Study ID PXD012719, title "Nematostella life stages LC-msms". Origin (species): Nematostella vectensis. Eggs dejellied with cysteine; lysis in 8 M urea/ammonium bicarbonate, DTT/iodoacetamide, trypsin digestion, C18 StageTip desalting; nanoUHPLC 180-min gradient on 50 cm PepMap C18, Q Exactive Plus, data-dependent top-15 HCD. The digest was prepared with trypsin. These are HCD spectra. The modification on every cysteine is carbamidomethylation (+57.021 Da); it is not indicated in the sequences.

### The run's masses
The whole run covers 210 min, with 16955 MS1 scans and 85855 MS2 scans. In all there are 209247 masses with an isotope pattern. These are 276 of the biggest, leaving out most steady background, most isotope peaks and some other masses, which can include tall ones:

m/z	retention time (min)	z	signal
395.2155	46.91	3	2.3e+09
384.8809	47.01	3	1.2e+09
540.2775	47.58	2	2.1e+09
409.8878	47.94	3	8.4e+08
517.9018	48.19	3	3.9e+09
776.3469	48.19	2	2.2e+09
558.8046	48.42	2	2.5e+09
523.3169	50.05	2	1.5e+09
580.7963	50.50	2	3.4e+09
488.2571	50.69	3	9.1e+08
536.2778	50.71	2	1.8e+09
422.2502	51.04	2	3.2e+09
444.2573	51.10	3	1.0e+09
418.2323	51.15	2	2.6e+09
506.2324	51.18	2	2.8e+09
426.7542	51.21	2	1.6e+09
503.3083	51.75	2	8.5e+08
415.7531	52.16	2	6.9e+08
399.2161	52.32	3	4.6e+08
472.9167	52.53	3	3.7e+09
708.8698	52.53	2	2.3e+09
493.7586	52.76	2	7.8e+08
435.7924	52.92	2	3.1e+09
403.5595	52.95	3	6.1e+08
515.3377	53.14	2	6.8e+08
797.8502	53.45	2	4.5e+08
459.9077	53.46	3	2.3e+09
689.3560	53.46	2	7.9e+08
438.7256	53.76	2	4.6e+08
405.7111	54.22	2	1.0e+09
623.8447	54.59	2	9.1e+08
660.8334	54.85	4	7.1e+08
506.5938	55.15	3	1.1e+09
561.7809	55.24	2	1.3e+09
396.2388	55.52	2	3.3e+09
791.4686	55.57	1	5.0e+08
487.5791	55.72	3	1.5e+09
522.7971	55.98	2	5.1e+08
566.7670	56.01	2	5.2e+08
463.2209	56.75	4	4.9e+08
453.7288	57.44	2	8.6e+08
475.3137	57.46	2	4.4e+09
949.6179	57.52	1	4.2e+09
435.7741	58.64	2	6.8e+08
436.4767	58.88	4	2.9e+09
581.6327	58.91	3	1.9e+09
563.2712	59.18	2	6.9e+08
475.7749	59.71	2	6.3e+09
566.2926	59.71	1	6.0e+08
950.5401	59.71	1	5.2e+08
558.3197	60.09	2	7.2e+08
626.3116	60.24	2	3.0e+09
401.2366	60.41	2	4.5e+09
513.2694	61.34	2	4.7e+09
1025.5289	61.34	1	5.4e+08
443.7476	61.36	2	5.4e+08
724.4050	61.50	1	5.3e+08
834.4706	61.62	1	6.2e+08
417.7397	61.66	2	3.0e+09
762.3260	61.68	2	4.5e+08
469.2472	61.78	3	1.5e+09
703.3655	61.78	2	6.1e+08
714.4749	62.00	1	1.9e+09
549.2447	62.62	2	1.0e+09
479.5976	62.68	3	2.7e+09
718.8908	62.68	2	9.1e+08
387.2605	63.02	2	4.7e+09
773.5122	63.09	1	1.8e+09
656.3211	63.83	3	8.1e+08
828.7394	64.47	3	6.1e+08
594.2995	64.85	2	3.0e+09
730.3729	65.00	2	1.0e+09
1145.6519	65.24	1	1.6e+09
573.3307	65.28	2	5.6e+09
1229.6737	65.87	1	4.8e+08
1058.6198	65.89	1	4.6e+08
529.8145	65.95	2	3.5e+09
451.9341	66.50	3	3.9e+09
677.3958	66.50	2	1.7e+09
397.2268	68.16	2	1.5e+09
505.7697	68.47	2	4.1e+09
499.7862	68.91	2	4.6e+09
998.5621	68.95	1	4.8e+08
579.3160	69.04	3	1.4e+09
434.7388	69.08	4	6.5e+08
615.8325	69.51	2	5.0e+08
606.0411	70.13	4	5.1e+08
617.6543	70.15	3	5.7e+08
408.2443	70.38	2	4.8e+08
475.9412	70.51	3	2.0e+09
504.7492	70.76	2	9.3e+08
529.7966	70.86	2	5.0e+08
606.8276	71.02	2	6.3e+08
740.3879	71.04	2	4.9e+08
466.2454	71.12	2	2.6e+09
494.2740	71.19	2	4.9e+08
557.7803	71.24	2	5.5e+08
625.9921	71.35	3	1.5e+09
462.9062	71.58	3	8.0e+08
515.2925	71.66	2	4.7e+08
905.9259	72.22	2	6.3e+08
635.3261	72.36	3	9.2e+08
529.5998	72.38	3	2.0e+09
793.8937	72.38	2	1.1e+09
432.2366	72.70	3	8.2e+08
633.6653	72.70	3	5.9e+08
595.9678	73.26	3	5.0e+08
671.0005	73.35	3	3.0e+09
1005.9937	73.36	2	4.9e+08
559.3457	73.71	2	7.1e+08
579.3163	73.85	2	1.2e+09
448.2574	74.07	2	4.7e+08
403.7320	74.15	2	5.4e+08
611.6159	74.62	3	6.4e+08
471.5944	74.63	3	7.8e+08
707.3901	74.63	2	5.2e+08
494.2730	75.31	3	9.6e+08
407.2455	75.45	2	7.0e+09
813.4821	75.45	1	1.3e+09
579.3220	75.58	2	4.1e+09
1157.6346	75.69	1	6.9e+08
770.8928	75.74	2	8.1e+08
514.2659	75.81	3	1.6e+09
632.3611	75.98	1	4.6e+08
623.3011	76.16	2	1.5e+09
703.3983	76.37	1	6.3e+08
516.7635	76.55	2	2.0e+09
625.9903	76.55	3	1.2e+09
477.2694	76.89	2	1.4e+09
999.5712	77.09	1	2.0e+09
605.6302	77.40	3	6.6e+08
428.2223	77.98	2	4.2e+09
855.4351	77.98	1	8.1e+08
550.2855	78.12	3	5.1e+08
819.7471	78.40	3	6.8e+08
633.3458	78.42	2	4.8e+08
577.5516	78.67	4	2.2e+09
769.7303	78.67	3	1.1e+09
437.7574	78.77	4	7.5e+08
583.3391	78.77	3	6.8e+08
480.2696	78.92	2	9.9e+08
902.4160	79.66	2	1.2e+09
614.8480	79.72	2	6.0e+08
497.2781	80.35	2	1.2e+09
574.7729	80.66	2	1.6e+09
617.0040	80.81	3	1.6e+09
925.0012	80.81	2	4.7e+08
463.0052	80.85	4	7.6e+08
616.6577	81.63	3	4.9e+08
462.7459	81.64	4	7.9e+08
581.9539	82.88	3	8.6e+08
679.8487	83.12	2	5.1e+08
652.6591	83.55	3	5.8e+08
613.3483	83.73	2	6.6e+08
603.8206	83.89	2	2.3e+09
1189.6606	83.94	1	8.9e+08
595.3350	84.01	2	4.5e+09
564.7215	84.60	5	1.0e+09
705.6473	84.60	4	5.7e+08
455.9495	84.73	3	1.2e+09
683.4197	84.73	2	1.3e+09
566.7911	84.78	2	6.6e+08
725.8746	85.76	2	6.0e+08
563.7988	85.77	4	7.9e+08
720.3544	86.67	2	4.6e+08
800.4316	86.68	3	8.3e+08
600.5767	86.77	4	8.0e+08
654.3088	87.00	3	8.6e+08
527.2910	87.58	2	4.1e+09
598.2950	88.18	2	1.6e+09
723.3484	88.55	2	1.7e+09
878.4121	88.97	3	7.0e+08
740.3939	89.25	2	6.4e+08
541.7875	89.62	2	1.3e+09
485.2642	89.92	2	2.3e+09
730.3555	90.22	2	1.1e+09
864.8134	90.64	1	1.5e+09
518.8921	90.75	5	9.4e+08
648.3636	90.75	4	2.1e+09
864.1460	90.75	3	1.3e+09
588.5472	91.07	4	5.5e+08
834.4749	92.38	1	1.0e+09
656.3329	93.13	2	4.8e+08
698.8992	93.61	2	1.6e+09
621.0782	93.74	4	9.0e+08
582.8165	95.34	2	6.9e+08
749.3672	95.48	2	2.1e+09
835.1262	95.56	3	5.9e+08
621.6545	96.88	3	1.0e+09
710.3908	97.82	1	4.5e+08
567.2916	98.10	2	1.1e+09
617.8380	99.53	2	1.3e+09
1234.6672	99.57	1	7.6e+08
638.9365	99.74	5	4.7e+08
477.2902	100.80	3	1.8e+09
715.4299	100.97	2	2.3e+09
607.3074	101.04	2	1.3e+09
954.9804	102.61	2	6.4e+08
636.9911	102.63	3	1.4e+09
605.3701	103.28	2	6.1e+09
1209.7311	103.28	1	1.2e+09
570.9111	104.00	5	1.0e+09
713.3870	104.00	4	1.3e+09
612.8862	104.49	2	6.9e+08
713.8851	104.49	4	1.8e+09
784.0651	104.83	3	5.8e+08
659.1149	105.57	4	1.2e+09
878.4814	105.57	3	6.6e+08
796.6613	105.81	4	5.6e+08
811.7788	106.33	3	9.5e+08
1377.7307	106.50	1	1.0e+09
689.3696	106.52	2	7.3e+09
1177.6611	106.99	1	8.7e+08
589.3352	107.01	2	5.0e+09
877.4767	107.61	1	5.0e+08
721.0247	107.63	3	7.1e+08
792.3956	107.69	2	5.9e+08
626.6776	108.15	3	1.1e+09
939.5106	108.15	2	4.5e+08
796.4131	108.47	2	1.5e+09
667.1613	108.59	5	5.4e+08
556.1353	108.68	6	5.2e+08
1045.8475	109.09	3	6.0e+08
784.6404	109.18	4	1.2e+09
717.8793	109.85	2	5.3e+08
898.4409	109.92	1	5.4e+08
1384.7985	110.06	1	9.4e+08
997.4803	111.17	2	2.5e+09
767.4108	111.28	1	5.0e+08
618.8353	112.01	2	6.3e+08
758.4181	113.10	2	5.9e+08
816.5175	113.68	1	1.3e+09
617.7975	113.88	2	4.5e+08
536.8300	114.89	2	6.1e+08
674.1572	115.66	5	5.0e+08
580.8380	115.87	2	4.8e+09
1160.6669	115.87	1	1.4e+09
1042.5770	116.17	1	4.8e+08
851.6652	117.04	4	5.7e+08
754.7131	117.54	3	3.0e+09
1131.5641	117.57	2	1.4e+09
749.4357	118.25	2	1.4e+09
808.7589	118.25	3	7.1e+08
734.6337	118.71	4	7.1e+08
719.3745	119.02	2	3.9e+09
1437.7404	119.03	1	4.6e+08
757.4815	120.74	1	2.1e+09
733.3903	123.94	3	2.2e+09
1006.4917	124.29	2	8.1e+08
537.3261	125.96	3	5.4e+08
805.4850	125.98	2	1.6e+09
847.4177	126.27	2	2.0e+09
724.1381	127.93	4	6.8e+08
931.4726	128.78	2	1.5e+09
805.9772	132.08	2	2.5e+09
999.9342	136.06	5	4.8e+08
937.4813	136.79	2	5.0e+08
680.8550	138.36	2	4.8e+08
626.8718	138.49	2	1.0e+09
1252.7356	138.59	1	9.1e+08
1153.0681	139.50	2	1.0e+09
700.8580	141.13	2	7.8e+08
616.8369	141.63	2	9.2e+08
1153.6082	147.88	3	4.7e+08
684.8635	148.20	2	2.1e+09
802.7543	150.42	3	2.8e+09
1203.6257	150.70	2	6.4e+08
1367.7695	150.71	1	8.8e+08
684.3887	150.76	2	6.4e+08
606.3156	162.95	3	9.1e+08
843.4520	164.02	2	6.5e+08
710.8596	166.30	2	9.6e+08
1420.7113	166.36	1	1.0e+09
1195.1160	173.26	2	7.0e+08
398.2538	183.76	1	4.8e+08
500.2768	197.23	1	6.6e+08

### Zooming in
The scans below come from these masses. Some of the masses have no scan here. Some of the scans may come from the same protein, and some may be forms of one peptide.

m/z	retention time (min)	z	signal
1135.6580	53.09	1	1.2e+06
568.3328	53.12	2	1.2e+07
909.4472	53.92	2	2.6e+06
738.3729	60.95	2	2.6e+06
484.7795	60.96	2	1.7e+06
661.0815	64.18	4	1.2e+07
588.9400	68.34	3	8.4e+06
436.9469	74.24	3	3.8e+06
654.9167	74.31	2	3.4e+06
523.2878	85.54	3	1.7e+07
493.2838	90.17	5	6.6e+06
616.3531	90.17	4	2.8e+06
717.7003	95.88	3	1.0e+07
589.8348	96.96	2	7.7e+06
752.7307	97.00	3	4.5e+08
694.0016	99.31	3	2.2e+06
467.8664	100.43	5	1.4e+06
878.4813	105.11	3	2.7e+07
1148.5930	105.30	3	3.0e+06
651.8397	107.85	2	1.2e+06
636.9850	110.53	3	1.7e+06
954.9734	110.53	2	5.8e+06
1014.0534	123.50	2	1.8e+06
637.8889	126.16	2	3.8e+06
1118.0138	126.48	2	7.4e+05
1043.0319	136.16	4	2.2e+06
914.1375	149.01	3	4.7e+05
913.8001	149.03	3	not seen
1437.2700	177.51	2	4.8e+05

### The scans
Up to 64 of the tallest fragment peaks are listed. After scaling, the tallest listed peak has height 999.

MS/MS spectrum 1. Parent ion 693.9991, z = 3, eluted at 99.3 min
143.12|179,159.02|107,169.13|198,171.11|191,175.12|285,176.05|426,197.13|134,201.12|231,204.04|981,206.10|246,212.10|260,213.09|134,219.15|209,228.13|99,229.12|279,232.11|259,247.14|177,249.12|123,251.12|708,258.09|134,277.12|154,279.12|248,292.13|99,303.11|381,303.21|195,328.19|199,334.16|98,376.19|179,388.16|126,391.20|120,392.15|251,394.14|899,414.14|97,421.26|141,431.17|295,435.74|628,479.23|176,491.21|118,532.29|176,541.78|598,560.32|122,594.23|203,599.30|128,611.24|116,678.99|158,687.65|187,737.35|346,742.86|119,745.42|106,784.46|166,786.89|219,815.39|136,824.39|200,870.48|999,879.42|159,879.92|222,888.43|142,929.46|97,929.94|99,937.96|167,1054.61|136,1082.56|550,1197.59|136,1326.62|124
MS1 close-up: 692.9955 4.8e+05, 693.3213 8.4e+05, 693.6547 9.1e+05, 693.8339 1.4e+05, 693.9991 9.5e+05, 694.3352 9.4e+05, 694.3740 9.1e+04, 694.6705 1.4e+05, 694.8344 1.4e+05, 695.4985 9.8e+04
Ion assignments: 1082.56 (y9), 541.78 (y9^2+), 1197.59 (y10 +D), 599.30 (y10^2+), 1326.62 (y11 +E), 937.96 (y17-H2O^2+), 687.65 (precursor-H2O^3+)
Leading candidate: EGSVVGSHEDVGEHKRDNK as its M+1 isotope (55%); something else (45%)

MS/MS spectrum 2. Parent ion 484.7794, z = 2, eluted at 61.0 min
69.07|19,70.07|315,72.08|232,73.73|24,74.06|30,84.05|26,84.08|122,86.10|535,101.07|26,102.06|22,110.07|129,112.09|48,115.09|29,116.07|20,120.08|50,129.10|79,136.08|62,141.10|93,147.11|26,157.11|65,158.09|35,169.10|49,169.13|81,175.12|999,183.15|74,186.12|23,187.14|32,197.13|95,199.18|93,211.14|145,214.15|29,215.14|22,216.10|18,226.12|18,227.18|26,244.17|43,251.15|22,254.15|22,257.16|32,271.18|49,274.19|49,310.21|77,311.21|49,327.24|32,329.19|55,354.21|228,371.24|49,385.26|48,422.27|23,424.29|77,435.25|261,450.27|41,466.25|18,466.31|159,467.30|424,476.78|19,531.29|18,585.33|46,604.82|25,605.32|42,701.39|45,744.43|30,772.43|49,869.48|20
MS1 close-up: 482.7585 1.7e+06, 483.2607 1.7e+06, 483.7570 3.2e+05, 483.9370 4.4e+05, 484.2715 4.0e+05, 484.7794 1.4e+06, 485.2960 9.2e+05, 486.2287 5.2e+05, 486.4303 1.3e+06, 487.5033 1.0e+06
Ion assignments: 175.12 (y1 +R), 531.29 (y4 +NLE), 701.39 (y6 +GL), 772.43 (y7 +A), 869.48 (y8 +P), 435.25 (y8^2+), 197.13 (b2 +VP), 157.11 (y1-H2O), 158.09 (y1-NH3), 169.13 (a2), 141.10 (int. PA-CO), 169.10 (int. PA), 226.12 (int. PAG), 70.07 (immonium P), 72.08 (immonium V), 84.05 (immonium E-H2O), 86.10 (immonium L/I), 102.06 (immonium E), 112.09 (immonium R-NH3)
Leading candidate: VPAGLNLER (99%)

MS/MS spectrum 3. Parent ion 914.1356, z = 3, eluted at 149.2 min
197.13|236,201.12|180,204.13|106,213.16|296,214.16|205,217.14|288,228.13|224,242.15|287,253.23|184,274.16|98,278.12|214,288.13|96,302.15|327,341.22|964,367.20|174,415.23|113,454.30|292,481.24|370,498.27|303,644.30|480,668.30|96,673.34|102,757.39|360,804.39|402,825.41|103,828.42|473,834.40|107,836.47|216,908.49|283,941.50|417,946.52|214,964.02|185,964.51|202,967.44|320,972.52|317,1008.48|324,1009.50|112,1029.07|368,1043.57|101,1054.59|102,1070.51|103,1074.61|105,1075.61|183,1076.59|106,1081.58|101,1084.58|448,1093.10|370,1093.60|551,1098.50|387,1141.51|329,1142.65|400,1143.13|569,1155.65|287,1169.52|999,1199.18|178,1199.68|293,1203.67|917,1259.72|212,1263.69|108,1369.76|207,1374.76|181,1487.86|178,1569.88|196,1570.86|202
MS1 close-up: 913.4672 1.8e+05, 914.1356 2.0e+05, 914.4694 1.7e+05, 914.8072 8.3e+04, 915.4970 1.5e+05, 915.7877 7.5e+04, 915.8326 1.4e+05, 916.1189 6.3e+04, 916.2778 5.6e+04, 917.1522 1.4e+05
Ion assignments: 204.13 (y2 +GK), 367.20 (y3 +Y), 481.24 (y4 +N), 644.30 (y5 +Y), 757.39 (y6 +I), 828.42 (y7 +A), 941.50 (y8 +I), 1054.59 (y9 +L), 1155.65 (y10 +T), 1569.88 (y14), 673.34 (b6), 804.39 (b7 +M), 967.44 (b8 +Y), 1098.50 (b9 +M), 1169.52 (b10 +A), 834.40 (b15-NH3^2+), 302.15 (int. PGF), 415.23 (int. PGFI)
Leading candidate: RMGTNLMYMAPGFITLIAIYNYGK as its M+2 isotope (99%)

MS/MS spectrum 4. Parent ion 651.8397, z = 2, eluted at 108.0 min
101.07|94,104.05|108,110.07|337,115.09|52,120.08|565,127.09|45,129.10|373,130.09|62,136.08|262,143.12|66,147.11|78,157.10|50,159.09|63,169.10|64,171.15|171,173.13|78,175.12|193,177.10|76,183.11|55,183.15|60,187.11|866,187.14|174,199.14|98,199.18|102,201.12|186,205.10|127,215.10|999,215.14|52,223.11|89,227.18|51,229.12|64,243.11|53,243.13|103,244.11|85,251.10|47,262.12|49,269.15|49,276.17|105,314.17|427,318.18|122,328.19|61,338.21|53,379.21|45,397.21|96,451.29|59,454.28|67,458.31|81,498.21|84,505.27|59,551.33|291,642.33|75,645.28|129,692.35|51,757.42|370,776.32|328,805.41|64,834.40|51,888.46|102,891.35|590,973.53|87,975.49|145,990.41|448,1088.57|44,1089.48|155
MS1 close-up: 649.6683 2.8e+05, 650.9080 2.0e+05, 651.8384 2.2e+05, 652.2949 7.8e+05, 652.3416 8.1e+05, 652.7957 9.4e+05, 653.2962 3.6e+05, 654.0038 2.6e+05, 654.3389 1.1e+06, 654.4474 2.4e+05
Ion assignments: 175.12 (y1 +R), 458.31 (y4 +LGL), 757.42 (y7 +PSD), 379.21 (y7^2+), 888.46 (y8 +M), 975.49 (y9 +S), 1088.57 (y10 +L), 215.10 (b2 +DV), 328.19 (b3 +L), 397.21 (b4-H2O), 187.11 (a2), 104.05 (immonium M)
Leading candidate: DVLSMPSDLGLR (99%)
Looks chimeric with: DVVVDMFCYR, charge 2, m/z 652.30; its peaks: 314.17 (b3), 498.21 (y3), 645.28 (y4), 776.32 (y5), 891.35 (y6), 990.41 (y7), 1089.48 (y8)

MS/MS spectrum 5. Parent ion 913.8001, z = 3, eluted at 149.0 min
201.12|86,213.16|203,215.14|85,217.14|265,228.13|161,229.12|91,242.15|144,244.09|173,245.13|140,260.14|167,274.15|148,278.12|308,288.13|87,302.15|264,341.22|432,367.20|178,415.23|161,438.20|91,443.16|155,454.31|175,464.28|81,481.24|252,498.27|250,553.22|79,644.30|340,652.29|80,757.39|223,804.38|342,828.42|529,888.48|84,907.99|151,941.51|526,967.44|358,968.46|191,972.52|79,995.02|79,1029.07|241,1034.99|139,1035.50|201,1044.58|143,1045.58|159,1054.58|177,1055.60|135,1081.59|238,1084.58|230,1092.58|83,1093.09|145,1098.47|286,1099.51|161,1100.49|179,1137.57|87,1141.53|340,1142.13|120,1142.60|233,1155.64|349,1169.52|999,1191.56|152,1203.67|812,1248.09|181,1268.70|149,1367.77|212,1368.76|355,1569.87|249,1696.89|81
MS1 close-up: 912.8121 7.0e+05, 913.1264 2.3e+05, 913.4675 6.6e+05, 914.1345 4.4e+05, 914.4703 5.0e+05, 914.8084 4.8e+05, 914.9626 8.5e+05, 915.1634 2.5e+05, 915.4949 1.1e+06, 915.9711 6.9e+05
Ion assignments: 367.20 (y3 +YGK), 481.24 (y4 +N), 644.30 (y5 +Y), 757.39 (y6 +I), 828.42 (y7 +A), 941.51 (y8 +I), 1054.58 (y9 +L), 1155.64 (y10 +T), 1569.87 (y14), 804.38 (b7), 967.44 (b8 +Y), 1098.47 (b9 +M), 1169.52 (b10 +A), 1141.53 (a10), 302.15 (int. PGF), 415.23 (int. PGFI)
Leading candidate: RMGTNLMYMAPGFITLIAIYNYGK as its M+1 isotope (99%)

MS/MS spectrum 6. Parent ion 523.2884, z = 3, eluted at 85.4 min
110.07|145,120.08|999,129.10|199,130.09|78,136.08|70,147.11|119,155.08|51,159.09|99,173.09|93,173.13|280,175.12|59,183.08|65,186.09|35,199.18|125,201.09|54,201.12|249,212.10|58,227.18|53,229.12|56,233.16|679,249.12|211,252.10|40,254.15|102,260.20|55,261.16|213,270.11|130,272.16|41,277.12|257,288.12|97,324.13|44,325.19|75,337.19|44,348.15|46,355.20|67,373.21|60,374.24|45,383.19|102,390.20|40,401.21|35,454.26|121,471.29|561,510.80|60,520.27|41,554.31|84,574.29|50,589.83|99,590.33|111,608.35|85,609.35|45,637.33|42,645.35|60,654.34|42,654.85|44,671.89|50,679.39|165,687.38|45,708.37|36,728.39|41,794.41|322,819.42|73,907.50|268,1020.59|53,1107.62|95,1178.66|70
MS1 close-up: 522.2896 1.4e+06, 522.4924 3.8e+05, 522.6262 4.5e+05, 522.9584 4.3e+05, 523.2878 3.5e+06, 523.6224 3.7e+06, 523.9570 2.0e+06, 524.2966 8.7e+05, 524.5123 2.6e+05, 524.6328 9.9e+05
Ion assignments: 147.11 (y1 +K), 260.20 (y2 +L), 374.24 (y3 +N), 471.29 (y4 +P), 608.35 (y5 +H), 679.39 (y6 +A), 794.41 (y7 +D), 907.50 (y8 +L), 454.26 (y8^2+), 1020.59 (y9 +L), 510.80 (y9^2+), 1107.62 (y10 +S), 554.31 (y10^2+), 1178.66 (y11 +A), 589.83 (y11^2+), 261.16 (b2 +IF), 390.20 (b3 +E), 129.10 (y1-H2O), 130.09 (y1-NH3), 645.35 (y12-H2O^2+), 233.16 (a2), 173.09 (int. EA-CO), 173.13 (int. SL-CO), 183.08 (int. EA-H2O), 199.18 (int. LL-CO), 201.09 (int. EA), 201.12 (int. SL), 212.10 (int. PN), 227.18 (int. LL), 229.12 (int. LD), 249.12 (int. FE-CO), 254.15 (int. ASL-H2O), 270.11 (int. EAS-H2O), 272.16 (int. ASL), 277.12 (int. FE), 288.12 (int. EAS), 324.13 (int. DAH), 325.19 (int. PNL), 348.15 (int. FEA), 401.21 (int. EASL), 110.07 (immonium H), 120.08 (immonium F), 590.33 (y11^2+ isotope)
Leading candidate: IFEASLLDAHPNLK (75%); something else (25%)

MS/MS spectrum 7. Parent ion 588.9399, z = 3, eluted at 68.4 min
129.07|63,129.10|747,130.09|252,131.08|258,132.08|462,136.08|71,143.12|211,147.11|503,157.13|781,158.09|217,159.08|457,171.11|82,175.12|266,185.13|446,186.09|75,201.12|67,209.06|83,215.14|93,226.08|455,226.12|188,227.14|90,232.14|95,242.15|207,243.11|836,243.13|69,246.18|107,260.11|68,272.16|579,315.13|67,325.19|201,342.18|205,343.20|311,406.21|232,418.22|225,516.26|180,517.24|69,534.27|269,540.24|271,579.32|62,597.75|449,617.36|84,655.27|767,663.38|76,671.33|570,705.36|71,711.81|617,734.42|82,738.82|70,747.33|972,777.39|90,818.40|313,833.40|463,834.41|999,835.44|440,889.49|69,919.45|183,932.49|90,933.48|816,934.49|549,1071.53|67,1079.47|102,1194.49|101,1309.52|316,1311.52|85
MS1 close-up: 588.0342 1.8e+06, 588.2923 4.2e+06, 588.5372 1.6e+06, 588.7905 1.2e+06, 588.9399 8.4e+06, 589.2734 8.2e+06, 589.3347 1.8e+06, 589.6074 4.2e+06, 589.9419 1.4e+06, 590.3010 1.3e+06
Ion assignments: 147.11 (y1 +K), 246.18 (y2 +V), 406.21 (y3 +C), 534.27 (y4 +Q), 671.33 (y5 +H), 818.40 (y6 +F), 919.45 (y7 +T), 1079.47 (y8 +C), 540.24 (y8^2+), 1194.49 (y9 +D), 597.75 (y9^2+), 1309.52 (y10 +D), 655.27 (y10^2+), 711.81 (y11^2+ +I), 747.33 (y12^2+ +A), 159.08 (b2 +TG), 272.16 (b3 +I), 343.20 (b4 +A), 129.10 (y1-H2O), 130.09 (y1-NH3), 516.26 (y4-H2O), 325.19 (b4-H2O), 131.08 (a2), 143.12 (int. GI-CO), 157.13 (int. IA-CO), 171.11 (int. GI), 185.13 (int. IA), 242.15 (int. GIA), 260.11 (int. CV)
Leading candidate: TGIAIDDCTFHQCVK (99%)

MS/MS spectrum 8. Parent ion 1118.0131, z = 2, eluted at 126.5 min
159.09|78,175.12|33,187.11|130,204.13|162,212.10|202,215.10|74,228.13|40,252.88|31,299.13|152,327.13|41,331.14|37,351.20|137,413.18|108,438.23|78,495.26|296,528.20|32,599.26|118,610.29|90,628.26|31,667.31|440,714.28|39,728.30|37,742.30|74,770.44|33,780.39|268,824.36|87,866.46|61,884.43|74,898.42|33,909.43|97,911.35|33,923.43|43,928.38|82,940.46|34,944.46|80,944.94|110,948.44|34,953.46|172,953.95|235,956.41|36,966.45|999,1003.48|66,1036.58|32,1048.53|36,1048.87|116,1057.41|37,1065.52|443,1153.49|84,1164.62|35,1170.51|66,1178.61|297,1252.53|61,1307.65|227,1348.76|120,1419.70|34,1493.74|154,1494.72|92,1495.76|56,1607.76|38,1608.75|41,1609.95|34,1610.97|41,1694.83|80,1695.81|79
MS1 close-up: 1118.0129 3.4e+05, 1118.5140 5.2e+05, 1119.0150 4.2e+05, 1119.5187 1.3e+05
Ion assignments: 204.13 (y2 +GK), 351.20 (y3 +F), 438.23 (y4 +S), 495.26 (y5 +G), 610.29 (y6 +D), 667.31 (y7 +G), 780.39 (y8 +L), 909.43 (y9 +E), 966.45 (y10 +G), 1065.52 (y11 +V), 1178.61 (y12 +L), 1307.65 (y13 +E), 1493.74 (y14 +W), 1607.76 (y15 +N), 1694.83 (y16 +S), 953.46 (y18^2+ +PN), 215.10 (b2 +DV), 628.26 (b6), 742.30 (b7 +N), 928.38 (b8 +W), 1057.41 (b9 +E), 1170.51 (b10 +L), 948.44 (y10-H2O), 944.46 (y18-H2O^2+), 944.94 (y18-NH3^2+), 911.35 (b8-NH3), 1153.49 (b10-NH3), 1252.53 (b11-NH3), 187.11 (a2), 212.10 (int. PN), 299.13 (int. PNS), 327.13 (int. DPN), 413.18 (int. PNSN), 599.26 (int. PNSNW), 728.30 (int. PNSNWE), 159.09 (immonium W), 953.95 (y18^2+ isotope), 1608.75 (y15 isotope)
Leading candidate: DVDPNSNWELVGELGDGSFGK (99%)

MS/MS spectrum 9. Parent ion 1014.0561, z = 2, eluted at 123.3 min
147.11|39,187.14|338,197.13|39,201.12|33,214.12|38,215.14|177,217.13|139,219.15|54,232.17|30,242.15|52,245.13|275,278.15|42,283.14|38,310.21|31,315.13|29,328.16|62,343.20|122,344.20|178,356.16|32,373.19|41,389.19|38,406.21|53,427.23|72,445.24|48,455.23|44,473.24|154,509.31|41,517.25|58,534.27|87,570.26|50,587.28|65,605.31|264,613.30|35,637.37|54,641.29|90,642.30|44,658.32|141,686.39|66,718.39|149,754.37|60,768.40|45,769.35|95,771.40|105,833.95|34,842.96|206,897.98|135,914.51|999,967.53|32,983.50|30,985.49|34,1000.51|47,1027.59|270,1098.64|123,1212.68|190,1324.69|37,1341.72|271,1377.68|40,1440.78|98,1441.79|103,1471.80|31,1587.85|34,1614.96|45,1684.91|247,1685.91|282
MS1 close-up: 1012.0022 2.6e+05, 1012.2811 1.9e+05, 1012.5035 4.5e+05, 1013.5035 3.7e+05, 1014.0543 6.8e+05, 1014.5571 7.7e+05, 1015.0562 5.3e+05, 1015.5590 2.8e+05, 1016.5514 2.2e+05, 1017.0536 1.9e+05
Ion assignments: 147.11 (y1 +K), 278.15 (y2 +M), 406.21 (y3 +Q), 534.27 (y4 +Q), 605.31 (y5 +A), 718.39 (y6 +I), 914.51 (y8 +PV), 1027.59 (y9 +L), 1098.64 (y10 +A), 1212.68 (y11 +N), 1341.72 (y12 +E), 1440.78 (y13 +V), 1587.85 (y14 +F), 1684.91 (y15 +P), 842.96 (y15^2+), 215.14 (b2 +TL), 343.20 (b3 +Q), 1000.51 (b9), 389.19 (y3-NH3), 517.25 (y4-NH3), 1324.69 (y12-NH3), 833.95 (y15-H2O^2+), 897.98 (y16-H2O^2+), 197.13 (b2-H2O), 187.14 (a2), 217.13 (int. PF-CO), 242.15 (int. LQ), 245.13 (int. PF), 310.21 (int. LPV), 315.13 (int. ENA), 328.16 (int. AQQ), 344.20 (int. PFV), 373.19 (int. QPF), 473.24 (int. PFVE), 509.31 (int. PVIAQ), 587.28 (int. PFVEN), 658.32 (int. PFVENA), 1685.91 (y15 isotope)
Leading candidate: TLQPFVENALPVIAQQMK (99%)

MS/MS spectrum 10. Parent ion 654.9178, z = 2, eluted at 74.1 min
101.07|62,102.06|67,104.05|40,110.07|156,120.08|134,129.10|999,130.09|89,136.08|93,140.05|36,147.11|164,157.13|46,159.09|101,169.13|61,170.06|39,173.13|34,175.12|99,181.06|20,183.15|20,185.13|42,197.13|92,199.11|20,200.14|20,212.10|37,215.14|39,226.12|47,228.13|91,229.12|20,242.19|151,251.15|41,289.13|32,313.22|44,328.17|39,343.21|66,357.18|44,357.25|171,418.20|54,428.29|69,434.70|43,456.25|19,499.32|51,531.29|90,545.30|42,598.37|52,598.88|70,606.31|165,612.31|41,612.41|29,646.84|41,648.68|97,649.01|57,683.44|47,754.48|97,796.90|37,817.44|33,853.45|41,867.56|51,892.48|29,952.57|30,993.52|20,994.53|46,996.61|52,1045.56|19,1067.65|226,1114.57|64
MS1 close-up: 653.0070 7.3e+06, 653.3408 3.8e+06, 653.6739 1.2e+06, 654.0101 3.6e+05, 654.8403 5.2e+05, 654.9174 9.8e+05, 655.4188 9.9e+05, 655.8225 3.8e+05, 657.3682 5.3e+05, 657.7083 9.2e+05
Ion assignments: 147.11 (y1 +K), 357.25 (y3 +PI), 428.29 (y4 +A), 499.32 (y5 +A), 612.41 (y6 +I), 683.44 (y7 +A), 754.48 (y8 +A), 867.56 (y9 +L), 996.61 (y10 +E), 1067.65 (y11 +A), 598.37 (y12^2+ +K), 242.19 (b2 +LK), 313.22 (b3 +A), 952.57 (b10), 129.10 (y1-H2O), 130.09 (y1-NH3), 102.06 (immonium E), 598.88 (y12^2+ isotope)
Leading candidate: LKAELAAIAAPIK (99%)

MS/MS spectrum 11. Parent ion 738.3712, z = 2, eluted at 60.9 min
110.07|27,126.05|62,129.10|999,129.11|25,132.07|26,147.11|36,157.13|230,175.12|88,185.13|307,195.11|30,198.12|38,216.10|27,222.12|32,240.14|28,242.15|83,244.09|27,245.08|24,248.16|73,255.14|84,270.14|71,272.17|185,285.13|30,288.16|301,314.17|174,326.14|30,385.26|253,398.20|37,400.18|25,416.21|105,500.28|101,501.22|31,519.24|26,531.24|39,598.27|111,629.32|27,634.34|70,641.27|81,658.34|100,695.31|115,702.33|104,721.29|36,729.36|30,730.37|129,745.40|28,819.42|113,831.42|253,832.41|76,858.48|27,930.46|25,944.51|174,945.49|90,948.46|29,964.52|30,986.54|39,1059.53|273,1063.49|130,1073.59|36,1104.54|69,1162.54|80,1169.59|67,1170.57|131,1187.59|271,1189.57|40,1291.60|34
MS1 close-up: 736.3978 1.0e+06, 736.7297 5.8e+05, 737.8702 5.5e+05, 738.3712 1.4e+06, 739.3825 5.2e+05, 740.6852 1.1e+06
Ion assignments: 147.11 (y1 +K), 248.16 (y2 +T), 634.34 (y6), 819.42 (y8 +GQ), 948.46 (y9 +E), 1063.49 (y10 +D), 1162.54 (y11 +V), 1291.60 (y12 +E), 185.13 (b2 +AL), 314.17 (b3 +E), 129.10 (y1-H2O), 157.13 (a2), 729.36 (precursor-H2O^2+)
Leading candidate: ALEVDEGQGSLETK (90%)

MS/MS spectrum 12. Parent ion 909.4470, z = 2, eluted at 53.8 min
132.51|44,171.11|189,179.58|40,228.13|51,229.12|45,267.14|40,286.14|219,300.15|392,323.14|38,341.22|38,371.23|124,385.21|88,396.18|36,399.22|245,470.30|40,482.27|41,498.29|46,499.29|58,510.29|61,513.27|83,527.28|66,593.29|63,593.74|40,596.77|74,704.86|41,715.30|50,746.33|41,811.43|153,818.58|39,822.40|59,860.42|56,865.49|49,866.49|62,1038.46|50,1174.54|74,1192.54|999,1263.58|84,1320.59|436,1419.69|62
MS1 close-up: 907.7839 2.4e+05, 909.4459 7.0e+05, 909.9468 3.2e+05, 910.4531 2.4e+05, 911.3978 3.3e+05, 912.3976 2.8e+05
Ion assignments: 593.29 (y6), 822.40 (y9 +GTA), 1038.46 (y11 +SE), 1192.54 (y13 +PG), 596.77 (y13^2+), 1263.58 (y14 +A), 1320.59 (y15 +G), 171.11 (b2 +IG), 300.15 (b3 +E), 399.22 (b4 +V), 498.29 (b5 +V), 1174.54 (y13-H2O), 371.23 (a4), 470.30 (a5), 228.13 (int. VGA), 229.12 (int. EV), 286.14 (int. GEV), 385.21 (int. GEVV)
Leading candidate: IGEVVGAPGSEGTAASSSNK (90%)

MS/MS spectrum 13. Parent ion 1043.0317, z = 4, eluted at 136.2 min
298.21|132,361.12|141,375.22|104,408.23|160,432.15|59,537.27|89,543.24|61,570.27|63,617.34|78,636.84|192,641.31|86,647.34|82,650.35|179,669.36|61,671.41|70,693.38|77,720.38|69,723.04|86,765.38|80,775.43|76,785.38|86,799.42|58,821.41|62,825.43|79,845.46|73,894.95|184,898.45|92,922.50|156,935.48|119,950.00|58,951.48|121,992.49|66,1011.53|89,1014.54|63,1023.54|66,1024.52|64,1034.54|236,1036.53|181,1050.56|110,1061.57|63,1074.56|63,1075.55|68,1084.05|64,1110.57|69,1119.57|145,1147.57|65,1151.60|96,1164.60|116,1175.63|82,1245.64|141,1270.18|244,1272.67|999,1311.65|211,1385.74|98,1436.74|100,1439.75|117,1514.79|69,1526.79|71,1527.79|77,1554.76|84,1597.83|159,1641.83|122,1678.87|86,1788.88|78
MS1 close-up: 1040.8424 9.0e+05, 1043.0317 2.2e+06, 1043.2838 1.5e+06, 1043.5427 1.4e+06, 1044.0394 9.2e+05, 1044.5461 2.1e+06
Ion assignments: 375.22 (y3 +IDK), 845.46 (y7), 1074.56 (y9 +TQ), 1175.63 (y10 +T), 1272.67 (y11 +P), 636.84 (y11^2+), 1385.74 (y12 +I), 693.38 (y12^2+), 1514.79 (y13 +E), 1036.53 (y19^2+), 1050.56 (y29^3+), 617.34 (b6), 1245.64 (b12), 1526.79 (b15 +PAI), 1597.83 (b16 +A), 799.42 (b16^2+), 1084.05 (b21^2+), 1119.57 (b22^2+ +A), 992.49 (y18-NH3^2+), 1164.60 (y21-NH3^2+), 1075.55 (b21-NH3^2+), 1110.57 (b22-H2O^2+), 361.12 (int. CAE), 432.15 (int. ACAE), 543.24 (int. PTTQD), 570.27 (int. PQCIA), 641.31 (int. PQCIAA), 1527.79 (b15 isotope)
Leading candidate: MSLATLGNETARPAIAPQCIAAIACAEIPTTQDLEIIDK as its M+2 isotope (90%)

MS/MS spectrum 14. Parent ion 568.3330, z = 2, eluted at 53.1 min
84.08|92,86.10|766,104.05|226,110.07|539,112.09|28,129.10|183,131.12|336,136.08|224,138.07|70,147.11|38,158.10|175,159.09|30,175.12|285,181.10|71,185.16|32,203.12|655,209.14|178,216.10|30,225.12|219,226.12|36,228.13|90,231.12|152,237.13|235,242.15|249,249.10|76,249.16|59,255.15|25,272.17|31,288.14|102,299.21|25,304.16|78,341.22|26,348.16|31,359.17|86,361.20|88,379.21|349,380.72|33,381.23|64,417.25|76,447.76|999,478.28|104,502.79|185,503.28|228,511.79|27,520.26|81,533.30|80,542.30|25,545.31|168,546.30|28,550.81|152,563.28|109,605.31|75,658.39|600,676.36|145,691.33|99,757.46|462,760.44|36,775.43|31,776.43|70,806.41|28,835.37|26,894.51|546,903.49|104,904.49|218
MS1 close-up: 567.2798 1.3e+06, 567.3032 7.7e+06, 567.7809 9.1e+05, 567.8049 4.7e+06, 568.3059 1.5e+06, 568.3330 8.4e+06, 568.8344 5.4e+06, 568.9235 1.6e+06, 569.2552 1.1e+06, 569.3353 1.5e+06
Ion assignments: 175.12 (y1 +R), 304.16 (y2 +E), 417.25 (y3 +L), 545.31 (y4 +Q), 658.39 (y5 +L), 757.46 (y6 +V), 894.51 (y7 +H), 447.76 (y7^2+), 511.79 (y8^2+ +Q), 242.15 (b2 +LQ), 379.21 (b3 +H), 478.28 (b4 +V), 502.79 (y8-H2O^2+), 503.28 (y8-NH3^2+), 225.12 (b2-NH3), 361.20 (b3-H2O), 209.14 (int. HV-CO), 237.13 (int. HV), 341.22 (int. VLQ), 86.10 (immonium L/I), 110.07 (immonium H), 112.09 (immonium R-NH3)
Leading candidate: LQHVLQLER (99%)

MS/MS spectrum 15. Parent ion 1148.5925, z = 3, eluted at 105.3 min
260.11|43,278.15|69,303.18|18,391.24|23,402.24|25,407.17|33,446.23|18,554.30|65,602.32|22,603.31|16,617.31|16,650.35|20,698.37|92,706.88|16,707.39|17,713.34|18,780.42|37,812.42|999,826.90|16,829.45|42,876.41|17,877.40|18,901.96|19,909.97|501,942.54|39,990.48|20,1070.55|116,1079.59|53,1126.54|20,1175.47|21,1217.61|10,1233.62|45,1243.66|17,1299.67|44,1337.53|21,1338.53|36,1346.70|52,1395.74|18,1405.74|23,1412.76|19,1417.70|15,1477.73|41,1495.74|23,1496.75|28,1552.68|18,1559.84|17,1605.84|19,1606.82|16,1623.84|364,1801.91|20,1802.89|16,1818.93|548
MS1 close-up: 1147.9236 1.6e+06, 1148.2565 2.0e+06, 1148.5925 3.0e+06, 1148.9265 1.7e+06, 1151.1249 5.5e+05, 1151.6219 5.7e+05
Ion assignments: no ion series assigned
Leading candidate: unknown

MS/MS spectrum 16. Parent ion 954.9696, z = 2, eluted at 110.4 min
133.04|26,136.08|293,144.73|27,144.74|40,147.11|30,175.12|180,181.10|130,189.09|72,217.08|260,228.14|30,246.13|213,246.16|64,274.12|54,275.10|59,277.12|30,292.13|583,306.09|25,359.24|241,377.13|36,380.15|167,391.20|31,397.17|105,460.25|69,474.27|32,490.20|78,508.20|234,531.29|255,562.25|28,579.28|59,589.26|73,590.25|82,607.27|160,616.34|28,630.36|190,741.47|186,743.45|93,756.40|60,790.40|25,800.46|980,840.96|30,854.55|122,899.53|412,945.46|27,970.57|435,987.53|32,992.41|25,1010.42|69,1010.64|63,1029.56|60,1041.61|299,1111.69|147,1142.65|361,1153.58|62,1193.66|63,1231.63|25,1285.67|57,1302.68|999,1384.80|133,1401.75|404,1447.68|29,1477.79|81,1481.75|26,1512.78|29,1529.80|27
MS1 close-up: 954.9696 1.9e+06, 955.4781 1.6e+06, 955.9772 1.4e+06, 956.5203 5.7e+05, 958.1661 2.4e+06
Ion assignments: 175.12 (y1 +R), 246.16 (y2 +A), 359.24 (y3 +I), 474.27 (y4 +D), 531.29 (y5 +G), 630.36 (y6 +V), 743.45 (y7 +L), 800.46 (y8 +G), 899.53 (y9 +V), 970.57 (y10 +A), 1041.61 (y11 +A), 1142.65 (y12 +T), 1302.68 (y13 +C), 1401.75 (y14 +V), 1529.80 (y15 +Q), 217.08 (b2 +SE), 380.15 (b3 +Y), 508.20 (b4 +Q), 607.27 (b5 +V), 1010.42 (b9), 1285.67 (y13-NH3), 1512.78 (y15-NH3), 756.40 (y15-H2O^2+), 490.20 (b4-H2O), 589.26 (b5-H2O), 992.41 (b9-H2O), 189.09 (a2), 579.28 (a5), 228.14 (int. QV), 292.13 (int. YQ), 391.20 (int. YQV), 133.04 (immonium C(cam)), 136.08 (immonium Y)
Leading candidate: SEYQVCTAAVGLVGDIAR (90%)

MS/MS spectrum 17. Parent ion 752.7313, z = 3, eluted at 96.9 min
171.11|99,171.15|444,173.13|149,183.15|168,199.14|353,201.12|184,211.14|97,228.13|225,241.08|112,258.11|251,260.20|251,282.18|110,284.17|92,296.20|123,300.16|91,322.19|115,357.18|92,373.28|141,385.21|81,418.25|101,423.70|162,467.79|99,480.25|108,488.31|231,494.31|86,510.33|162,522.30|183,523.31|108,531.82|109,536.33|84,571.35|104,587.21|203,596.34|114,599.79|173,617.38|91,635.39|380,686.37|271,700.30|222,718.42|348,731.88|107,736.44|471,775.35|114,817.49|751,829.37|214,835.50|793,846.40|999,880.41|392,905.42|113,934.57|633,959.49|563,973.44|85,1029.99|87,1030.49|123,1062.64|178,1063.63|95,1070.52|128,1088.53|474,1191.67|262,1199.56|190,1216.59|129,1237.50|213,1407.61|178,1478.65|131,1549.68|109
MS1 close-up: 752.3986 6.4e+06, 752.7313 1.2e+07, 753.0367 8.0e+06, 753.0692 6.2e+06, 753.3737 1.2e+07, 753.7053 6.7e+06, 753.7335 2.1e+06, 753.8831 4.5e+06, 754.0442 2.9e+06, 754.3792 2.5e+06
Ion assignments: 260.20 (y2 +IK), 373.28 (y3 +L), 488.31 (y4 +D)
Leading candidate: NSVLDITTDEASPVNPIDLIK as its M+2 isotope (60%); NSVLDITTDEASPVN[Deamidated]PIDLIK as its M+1 isotope (10%); something else (30%)
Deamidation and a 13C precursor both add about 1 Da.

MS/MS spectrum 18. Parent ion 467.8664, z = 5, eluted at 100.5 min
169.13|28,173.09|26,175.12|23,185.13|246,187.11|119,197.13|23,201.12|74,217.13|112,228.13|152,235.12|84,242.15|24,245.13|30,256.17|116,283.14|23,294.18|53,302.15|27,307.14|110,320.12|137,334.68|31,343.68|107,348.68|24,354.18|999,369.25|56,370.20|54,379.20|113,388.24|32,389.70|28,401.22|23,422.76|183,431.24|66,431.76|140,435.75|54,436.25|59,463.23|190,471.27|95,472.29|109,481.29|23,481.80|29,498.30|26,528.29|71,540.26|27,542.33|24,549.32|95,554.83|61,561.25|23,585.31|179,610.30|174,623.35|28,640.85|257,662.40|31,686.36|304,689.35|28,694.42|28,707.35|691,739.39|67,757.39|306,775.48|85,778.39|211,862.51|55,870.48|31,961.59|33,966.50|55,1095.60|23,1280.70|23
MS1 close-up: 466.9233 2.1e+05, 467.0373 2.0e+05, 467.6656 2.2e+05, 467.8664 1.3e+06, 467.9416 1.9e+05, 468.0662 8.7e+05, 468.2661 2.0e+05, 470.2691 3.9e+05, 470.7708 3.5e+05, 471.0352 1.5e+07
Ion assignments: 294.18 (y2 +FK), 431.24 (y3 +H), 528.29 (y4 +P), 585.31 (y5 +G), 686.36 (y6 +T), 343.68 (y6^2+), 757.39 (y7 +A), 379.20 (y7^2+), 870.48 (y8 +L), 435.75 (y8^2+), 471.27 (y9^2+ +A), 187.11 (b2 +SV), 549.32 (b5 +KPH), 662.40 (b6 +I), 775.48 (b7 +L), 388.24 (b7^2+), 862.51 (b8 +S), 431.76 (b8^2+), 961.59 (b9 +V), 481.29 (b9^2+), 554.83 (b10^2+ +F), 1280.70 (b12 +GD), 640.85 (b12^2+), 334.68 (y6-H2O^2+), 739.39 (y7-H2O), 370.20 (y7-H2O^2+), 422.76 (b8-H2O^2+), 472.29 (b9-H2O^2+), 173.09 (int. AT), 185.13 (int. IA), 201.12 (int. LS), 235.12 (int. PH), 256.17 (int. ALA), 320.12 (int. FGD), 369.25 (int. IALA), 436.25 (y8^2+ isotope)
Leading candidate: SVKPHILSVFGDIALATGPHFK as its M+1 isotope (99%)

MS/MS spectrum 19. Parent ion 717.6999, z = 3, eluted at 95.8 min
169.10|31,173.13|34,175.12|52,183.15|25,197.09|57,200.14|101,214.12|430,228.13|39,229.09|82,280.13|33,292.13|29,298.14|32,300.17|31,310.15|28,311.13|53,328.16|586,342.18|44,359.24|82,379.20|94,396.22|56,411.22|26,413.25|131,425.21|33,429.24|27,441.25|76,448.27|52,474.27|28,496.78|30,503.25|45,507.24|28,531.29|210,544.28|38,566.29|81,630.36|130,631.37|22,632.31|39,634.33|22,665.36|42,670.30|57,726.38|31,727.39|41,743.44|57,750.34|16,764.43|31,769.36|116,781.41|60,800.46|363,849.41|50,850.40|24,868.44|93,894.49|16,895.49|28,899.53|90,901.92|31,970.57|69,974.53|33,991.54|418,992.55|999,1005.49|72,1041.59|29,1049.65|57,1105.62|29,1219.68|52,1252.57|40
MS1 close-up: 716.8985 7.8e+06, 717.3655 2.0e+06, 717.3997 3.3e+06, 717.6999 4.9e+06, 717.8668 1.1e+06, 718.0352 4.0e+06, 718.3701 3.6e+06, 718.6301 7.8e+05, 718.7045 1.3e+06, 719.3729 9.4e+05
Compared with scan 16, this peptide measures about 242.15 Da heavier. The peaks in common include that scan's y3, y4, y5, y6, y7, y8, y9 and y10. Shifted by that mass: that scan's b4 to 750.34 (b6 here), b5 to 849.41 (b7 here), b9 to 1252.57 (b11 here).
Ion assignments: 175.12 (y1 +R), 359.24 (y3 +IA), 474.27 (y4 +D), 531.29 (y5 +G), 630.36 (y6 +V), 743.44 (y7 +L), 800.46 (y8 +G), 899.53 (y9 +V), 970.57 (y10 +A), 750.34 (b6), 849.41 (b7 +V), 425.21 (b7^2+), 1252.57 (b11), 228.13 (int. AVG)
Leading candidate: NKSEYQVCTAAVGLVGDIAR (99%)

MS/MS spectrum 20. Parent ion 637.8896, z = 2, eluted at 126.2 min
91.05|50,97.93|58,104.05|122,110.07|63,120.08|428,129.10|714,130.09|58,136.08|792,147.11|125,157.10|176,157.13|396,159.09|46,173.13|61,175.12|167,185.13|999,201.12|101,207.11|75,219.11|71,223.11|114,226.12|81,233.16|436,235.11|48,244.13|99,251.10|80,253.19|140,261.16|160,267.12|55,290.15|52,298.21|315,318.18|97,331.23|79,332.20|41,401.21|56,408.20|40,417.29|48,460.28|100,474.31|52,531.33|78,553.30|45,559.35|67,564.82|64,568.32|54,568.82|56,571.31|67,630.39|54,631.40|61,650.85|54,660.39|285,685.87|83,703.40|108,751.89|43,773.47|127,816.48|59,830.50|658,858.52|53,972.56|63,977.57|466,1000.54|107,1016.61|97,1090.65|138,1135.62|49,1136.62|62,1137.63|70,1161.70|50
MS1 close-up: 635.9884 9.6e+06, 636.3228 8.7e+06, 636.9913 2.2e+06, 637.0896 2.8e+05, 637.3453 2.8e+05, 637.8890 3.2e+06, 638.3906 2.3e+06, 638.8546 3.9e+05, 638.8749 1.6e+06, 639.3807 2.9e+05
Ion assignments: 147.11 (y1 +K), 331.23 (y3 +AI), 460.28 (y4 +E), 559.35 (y5 +V), 660.39 (y6 +T), 773.47 (y7 +I), 830.50 (y8 +G), 977.57 (y9 +F), 1090.65 (y10 +L), 1161.70 (y11 +A), 185.13 (b2 +LA), 298.21 (b3 +L), 129.10 (y1-H2O), 130.09 (y1-NH3), 157.13 (a2), 173.13 (int. TV-CO), 201.12 (int. TV), 233.16 (int. LF-CO), 261.16 (int. LF), 318.18 (int. LFG), 332.20 (int. ALF), 120.08 (immonium F)
Leading candidate: LALFGITVEAIK (99%)

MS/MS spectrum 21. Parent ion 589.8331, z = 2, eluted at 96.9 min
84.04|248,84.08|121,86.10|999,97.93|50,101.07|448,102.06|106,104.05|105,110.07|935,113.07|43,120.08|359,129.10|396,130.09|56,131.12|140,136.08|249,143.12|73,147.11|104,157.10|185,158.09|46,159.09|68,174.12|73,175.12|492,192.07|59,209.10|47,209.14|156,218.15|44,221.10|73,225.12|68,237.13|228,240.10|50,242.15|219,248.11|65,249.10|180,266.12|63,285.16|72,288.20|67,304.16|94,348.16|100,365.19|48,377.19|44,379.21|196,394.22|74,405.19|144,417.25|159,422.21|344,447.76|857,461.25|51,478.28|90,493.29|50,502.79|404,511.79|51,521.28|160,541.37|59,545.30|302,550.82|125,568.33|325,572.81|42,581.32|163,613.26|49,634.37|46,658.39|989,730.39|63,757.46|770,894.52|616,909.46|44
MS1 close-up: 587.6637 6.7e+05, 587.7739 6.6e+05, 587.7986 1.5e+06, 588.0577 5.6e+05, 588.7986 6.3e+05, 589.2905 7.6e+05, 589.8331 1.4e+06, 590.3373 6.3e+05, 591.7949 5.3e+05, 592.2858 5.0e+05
Against scan 14, the neutral mass is about 43.00 Da heavier. The peaks in common include scan 14's y2, y3, y4, y5, y6, y7, y7^2+ and y8^2+. Moved by the same mass: that scan's b2 to 285.16, b3 to 422.21, b4 to 521.28.
Ion assignments: 175.12 (y1 +R), 304.16 (y2 +E), 417.25 (y3 +L), 545.30 (y4 +Q), 658.39 (y5 +L), 757.46 (y6 +V), 894.52 (y7 +H), 447.76 (y7^2+), 511.79 (y8^2+ +Q), 157.10 (b1 +[Carbamyl]-L), 285.16 (b2 +Q), 422.21 (b3 +H), 521.28 (b4 +V), 634.37 (b5 +L), 158.09 (y1-NH3), 405.19 (b3-NH3), 129.10 (a1), 394.22 (a3), 493.29 (a4), 581.32 (precursor-NH3^2+), 209.14 (int. HV-CO), 237.13 (int. HV), 242.15 (int. LQ), 266.12 (int. QH), 365.19 (int. QHV), 478.28 (int. QHVL), 84.04 (immonium E-H2O), 86.10 (immonium L/I), 101.07 (immonium Q), 102.06 (immonium E), 110.07 (immonium H)
Leading candidate: [Carbamyl]-LQHVLQLER (90%)

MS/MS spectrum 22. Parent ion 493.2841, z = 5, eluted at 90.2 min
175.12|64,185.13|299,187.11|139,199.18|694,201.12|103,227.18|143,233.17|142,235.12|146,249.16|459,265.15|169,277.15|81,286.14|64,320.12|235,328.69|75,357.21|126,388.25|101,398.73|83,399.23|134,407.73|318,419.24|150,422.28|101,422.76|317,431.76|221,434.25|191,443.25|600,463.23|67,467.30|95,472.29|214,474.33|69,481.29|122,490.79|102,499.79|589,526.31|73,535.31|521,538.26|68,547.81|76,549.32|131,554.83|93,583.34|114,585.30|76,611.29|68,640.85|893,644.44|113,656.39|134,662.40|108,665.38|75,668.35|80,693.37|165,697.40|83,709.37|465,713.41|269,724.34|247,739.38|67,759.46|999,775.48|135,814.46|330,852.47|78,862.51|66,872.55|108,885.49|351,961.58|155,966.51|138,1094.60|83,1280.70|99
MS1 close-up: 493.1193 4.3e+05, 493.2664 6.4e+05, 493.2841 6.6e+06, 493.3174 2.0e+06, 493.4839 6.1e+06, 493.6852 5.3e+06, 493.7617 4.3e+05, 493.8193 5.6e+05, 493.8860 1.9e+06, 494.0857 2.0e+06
Ion assignments: 422.28 (y3 +FKK), 656.39 (y5 +PH), 713.41 (y6 +G), 357.21 (y6^2+), 814.46 (y7 +T), 407.73 (y7^2+), 885.49 (y8 +A), 443.25 (y8^2+), 499.79 (y9^2+ +L), 535.31 (y10^2+ +A), 187.11 (b2 +SV), 549.32 (b5 +KPH), 662.40 (b6 +I), 775.48 (b7 +L), 388.25 (b7^2+), 862.51 (b8 +S), 431.76 (b8^2+), 961.58 (b9 +V), 481.29 (b9^2+), 554.83 (b10^2+ +F), 583.34 (b11^2+ +G), 1280.70 (b12 +D), 640.85 (b12^2+), 697.40 (b13^2+ +I), 1094.60 (b21^2+), 398.73 (y7-H2O^2+), 434.25 (y8-H2O^2+), 490.79 (y9-H2O^2+), 526.31 (y10-H2O^2+), 422.76 (b8-H2O^2+), 472.29 (b9-H2O^2+), 185.13 (int. IA), 199.18 (int. IL-CO), 201.12 (int. LS), 227.18 (int. IL), 235.12 (int. PH), 286.14 (int. GDI), 320.12 (int. FGD)
Leading candidate: SVKPHILSVFGDIALATGPHFKK (99%)

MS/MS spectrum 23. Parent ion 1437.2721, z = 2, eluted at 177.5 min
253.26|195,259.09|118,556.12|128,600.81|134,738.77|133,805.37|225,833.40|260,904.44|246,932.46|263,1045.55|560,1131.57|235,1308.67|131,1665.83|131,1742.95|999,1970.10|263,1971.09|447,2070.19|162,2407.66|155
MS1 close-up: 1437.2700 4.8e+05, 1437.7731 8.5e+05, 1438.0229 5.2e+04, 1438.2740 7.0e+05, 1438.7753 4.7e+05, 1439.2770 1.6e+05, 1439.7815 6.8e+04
Ion assignments: 833.40 (y8), 932.46 (y9 +V), 1045.55 (y10 +L), 1742.95 (y16), 1970.10 (y18 +NL), 805.37 (b7), 904.44 (b8 +V), 1131.57 (b10 +NL), 259.09 (int. EE), 1971.09 (y18 isotope)
Leading candidate: YLEEAAQVNLPQFLLVLVNELADGSK (60%); something else (40%)

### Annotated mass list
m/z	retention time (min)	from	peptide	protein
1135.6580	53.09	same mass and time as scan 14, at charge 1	LQHVLQLER	Importin N-terminal domain-containing protein (A7RWP4)
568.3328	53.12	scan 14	LQHVLQLER	Importin N-terminal domain-containing protein (A7RWP4)
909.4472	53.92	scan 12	IGEVVGAPGSEGTAASSSNK	Uncharacterized protein (A7SQD4)
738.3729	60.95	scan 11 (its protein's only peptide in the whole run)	ALEVDEGQGSLETK	v1g144095 (rests on one peptide)
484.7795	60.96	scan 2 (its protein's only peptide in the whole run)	VPAGLNLER	SUEL-type lectin domain-containing protein (A7RMJ7) (rests on one peptide)
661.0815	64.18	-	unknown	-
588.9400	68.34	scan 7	TGIAIDDCTFHQCVK	MHD domain-containing protein (A7S370)
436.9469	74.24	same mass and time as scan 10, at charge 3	LKAELAAIAAPIK	Protein kinase domain-containing protein (A7RIM4)
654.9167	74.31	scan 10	LKAELAAIAAPIK	Protein kinase domain-containing protein (A7RIM4)
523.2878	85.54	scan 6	IFEASLLDAHPNLK (uncertain)	-
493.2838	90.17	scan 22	SVKPHILSVFGDIALATGPHFKK	Importin N-terminal domain-containing protein (A7RWP4)
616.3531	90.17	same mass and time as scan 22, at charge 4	SVKPHILSVFGDIALATGPHFKK	Importin N-terminal domain-containing protein (A7RWP4)
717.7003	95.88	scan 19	NKSEYQVCTAAVGLVGDIAR	Importin N-terminal domain-containing protein (A7RWP4)
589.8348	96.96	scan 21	[Carbamyl]-LQHVLQLER	Importin N-terminal domain-containing protein (A7RWP4)
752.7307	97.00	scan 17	NSVLDITTDEASPVNPIDLIK as its M+2 isotope (uncertain)	AAA+ ATPase domain-containing protein (A7RN22), if the peptide is right
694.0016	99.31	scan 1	EGSVVGSHEDVGEHKRDNK as its M+1 isotope (uncertain)	AAA+ ATPase domain-containing protein (A7RN22), if the peptide is right
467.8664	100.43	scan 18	SVKPHILSVFGDIALATGPHFK as its M+1 isotope	Importin N-terminal domain-containing protein (A7RWP4)
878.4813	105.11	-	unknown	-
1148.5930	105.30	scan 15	unknown	-
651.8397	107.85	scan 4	DVLSMPSDLGLR	AAA+ ATPase domain-containing protein (A7RN22)
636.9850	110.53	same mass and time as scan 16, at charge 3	SEYQVCTAAVGLVGDIAR	Importin N-terminal domain-containing protein (A7RWP4)
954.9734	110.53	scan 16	SEYQVCTAAVGLVGDIAR	Importin N-terminal domain-containing protein (A7RWP4)
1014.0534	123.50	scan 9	TLQPFVENALPVIAQQMK	Importin N-terminal domain-containing protein (A7RWP4)
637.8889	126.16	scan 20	LALFGITVEAIK	Importin N-terminal domain-containing protein (A7RWP4)
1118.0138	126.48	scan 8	DVDPNSNWELVGELGDGSFGK	Protein kinase domain-containing protein (A7RIM4)
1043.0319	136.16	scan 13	MSLATLGNETARPAIAPQCIAAIACAEIPTTQDLEIIDK as its M+2 isotope	Importin N-terminal domain-containing protein (A7RWP4)
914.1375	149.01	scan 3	RMGTNLMYMAPGFITLIAIYNYGK as its M+2 isotope	Cytochrome b-c1 complex subunit 8 (A7S636)
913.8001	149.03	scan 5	RMGTNLMYMAPGFITLIAIYNYGK as its M+1 isotope	Cytochrome b-c1 complex subunit 8 (A7S636)
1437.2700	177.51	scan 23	YLEEAAQVNLPQFLLVLVNELADGSK (uncertain)	Importin N-terminal domain-containing protein (A7RWP4), if the peptide is right

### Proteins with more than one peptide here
- Scans 8 and 10: 2 peptides of Protein kinase domain-containing protein (NEMVEDRAFT_v1g82599, A7RIM4). These scans cover residues 15-35 and 461-473 of its 924 residues.
- Scans 9, 13, 14, 16, 18, 19, 20, 21 and 22: 8 peptides of Importin N-terminal domain-containing protein (NEMVEDRAFT_v1g182805, A7RWP4). These scans cover residues 94-132, 257-268, 400-417, 557-565, 660-679 and 708-730 of its 875 residues. Scan 23 may belong here too.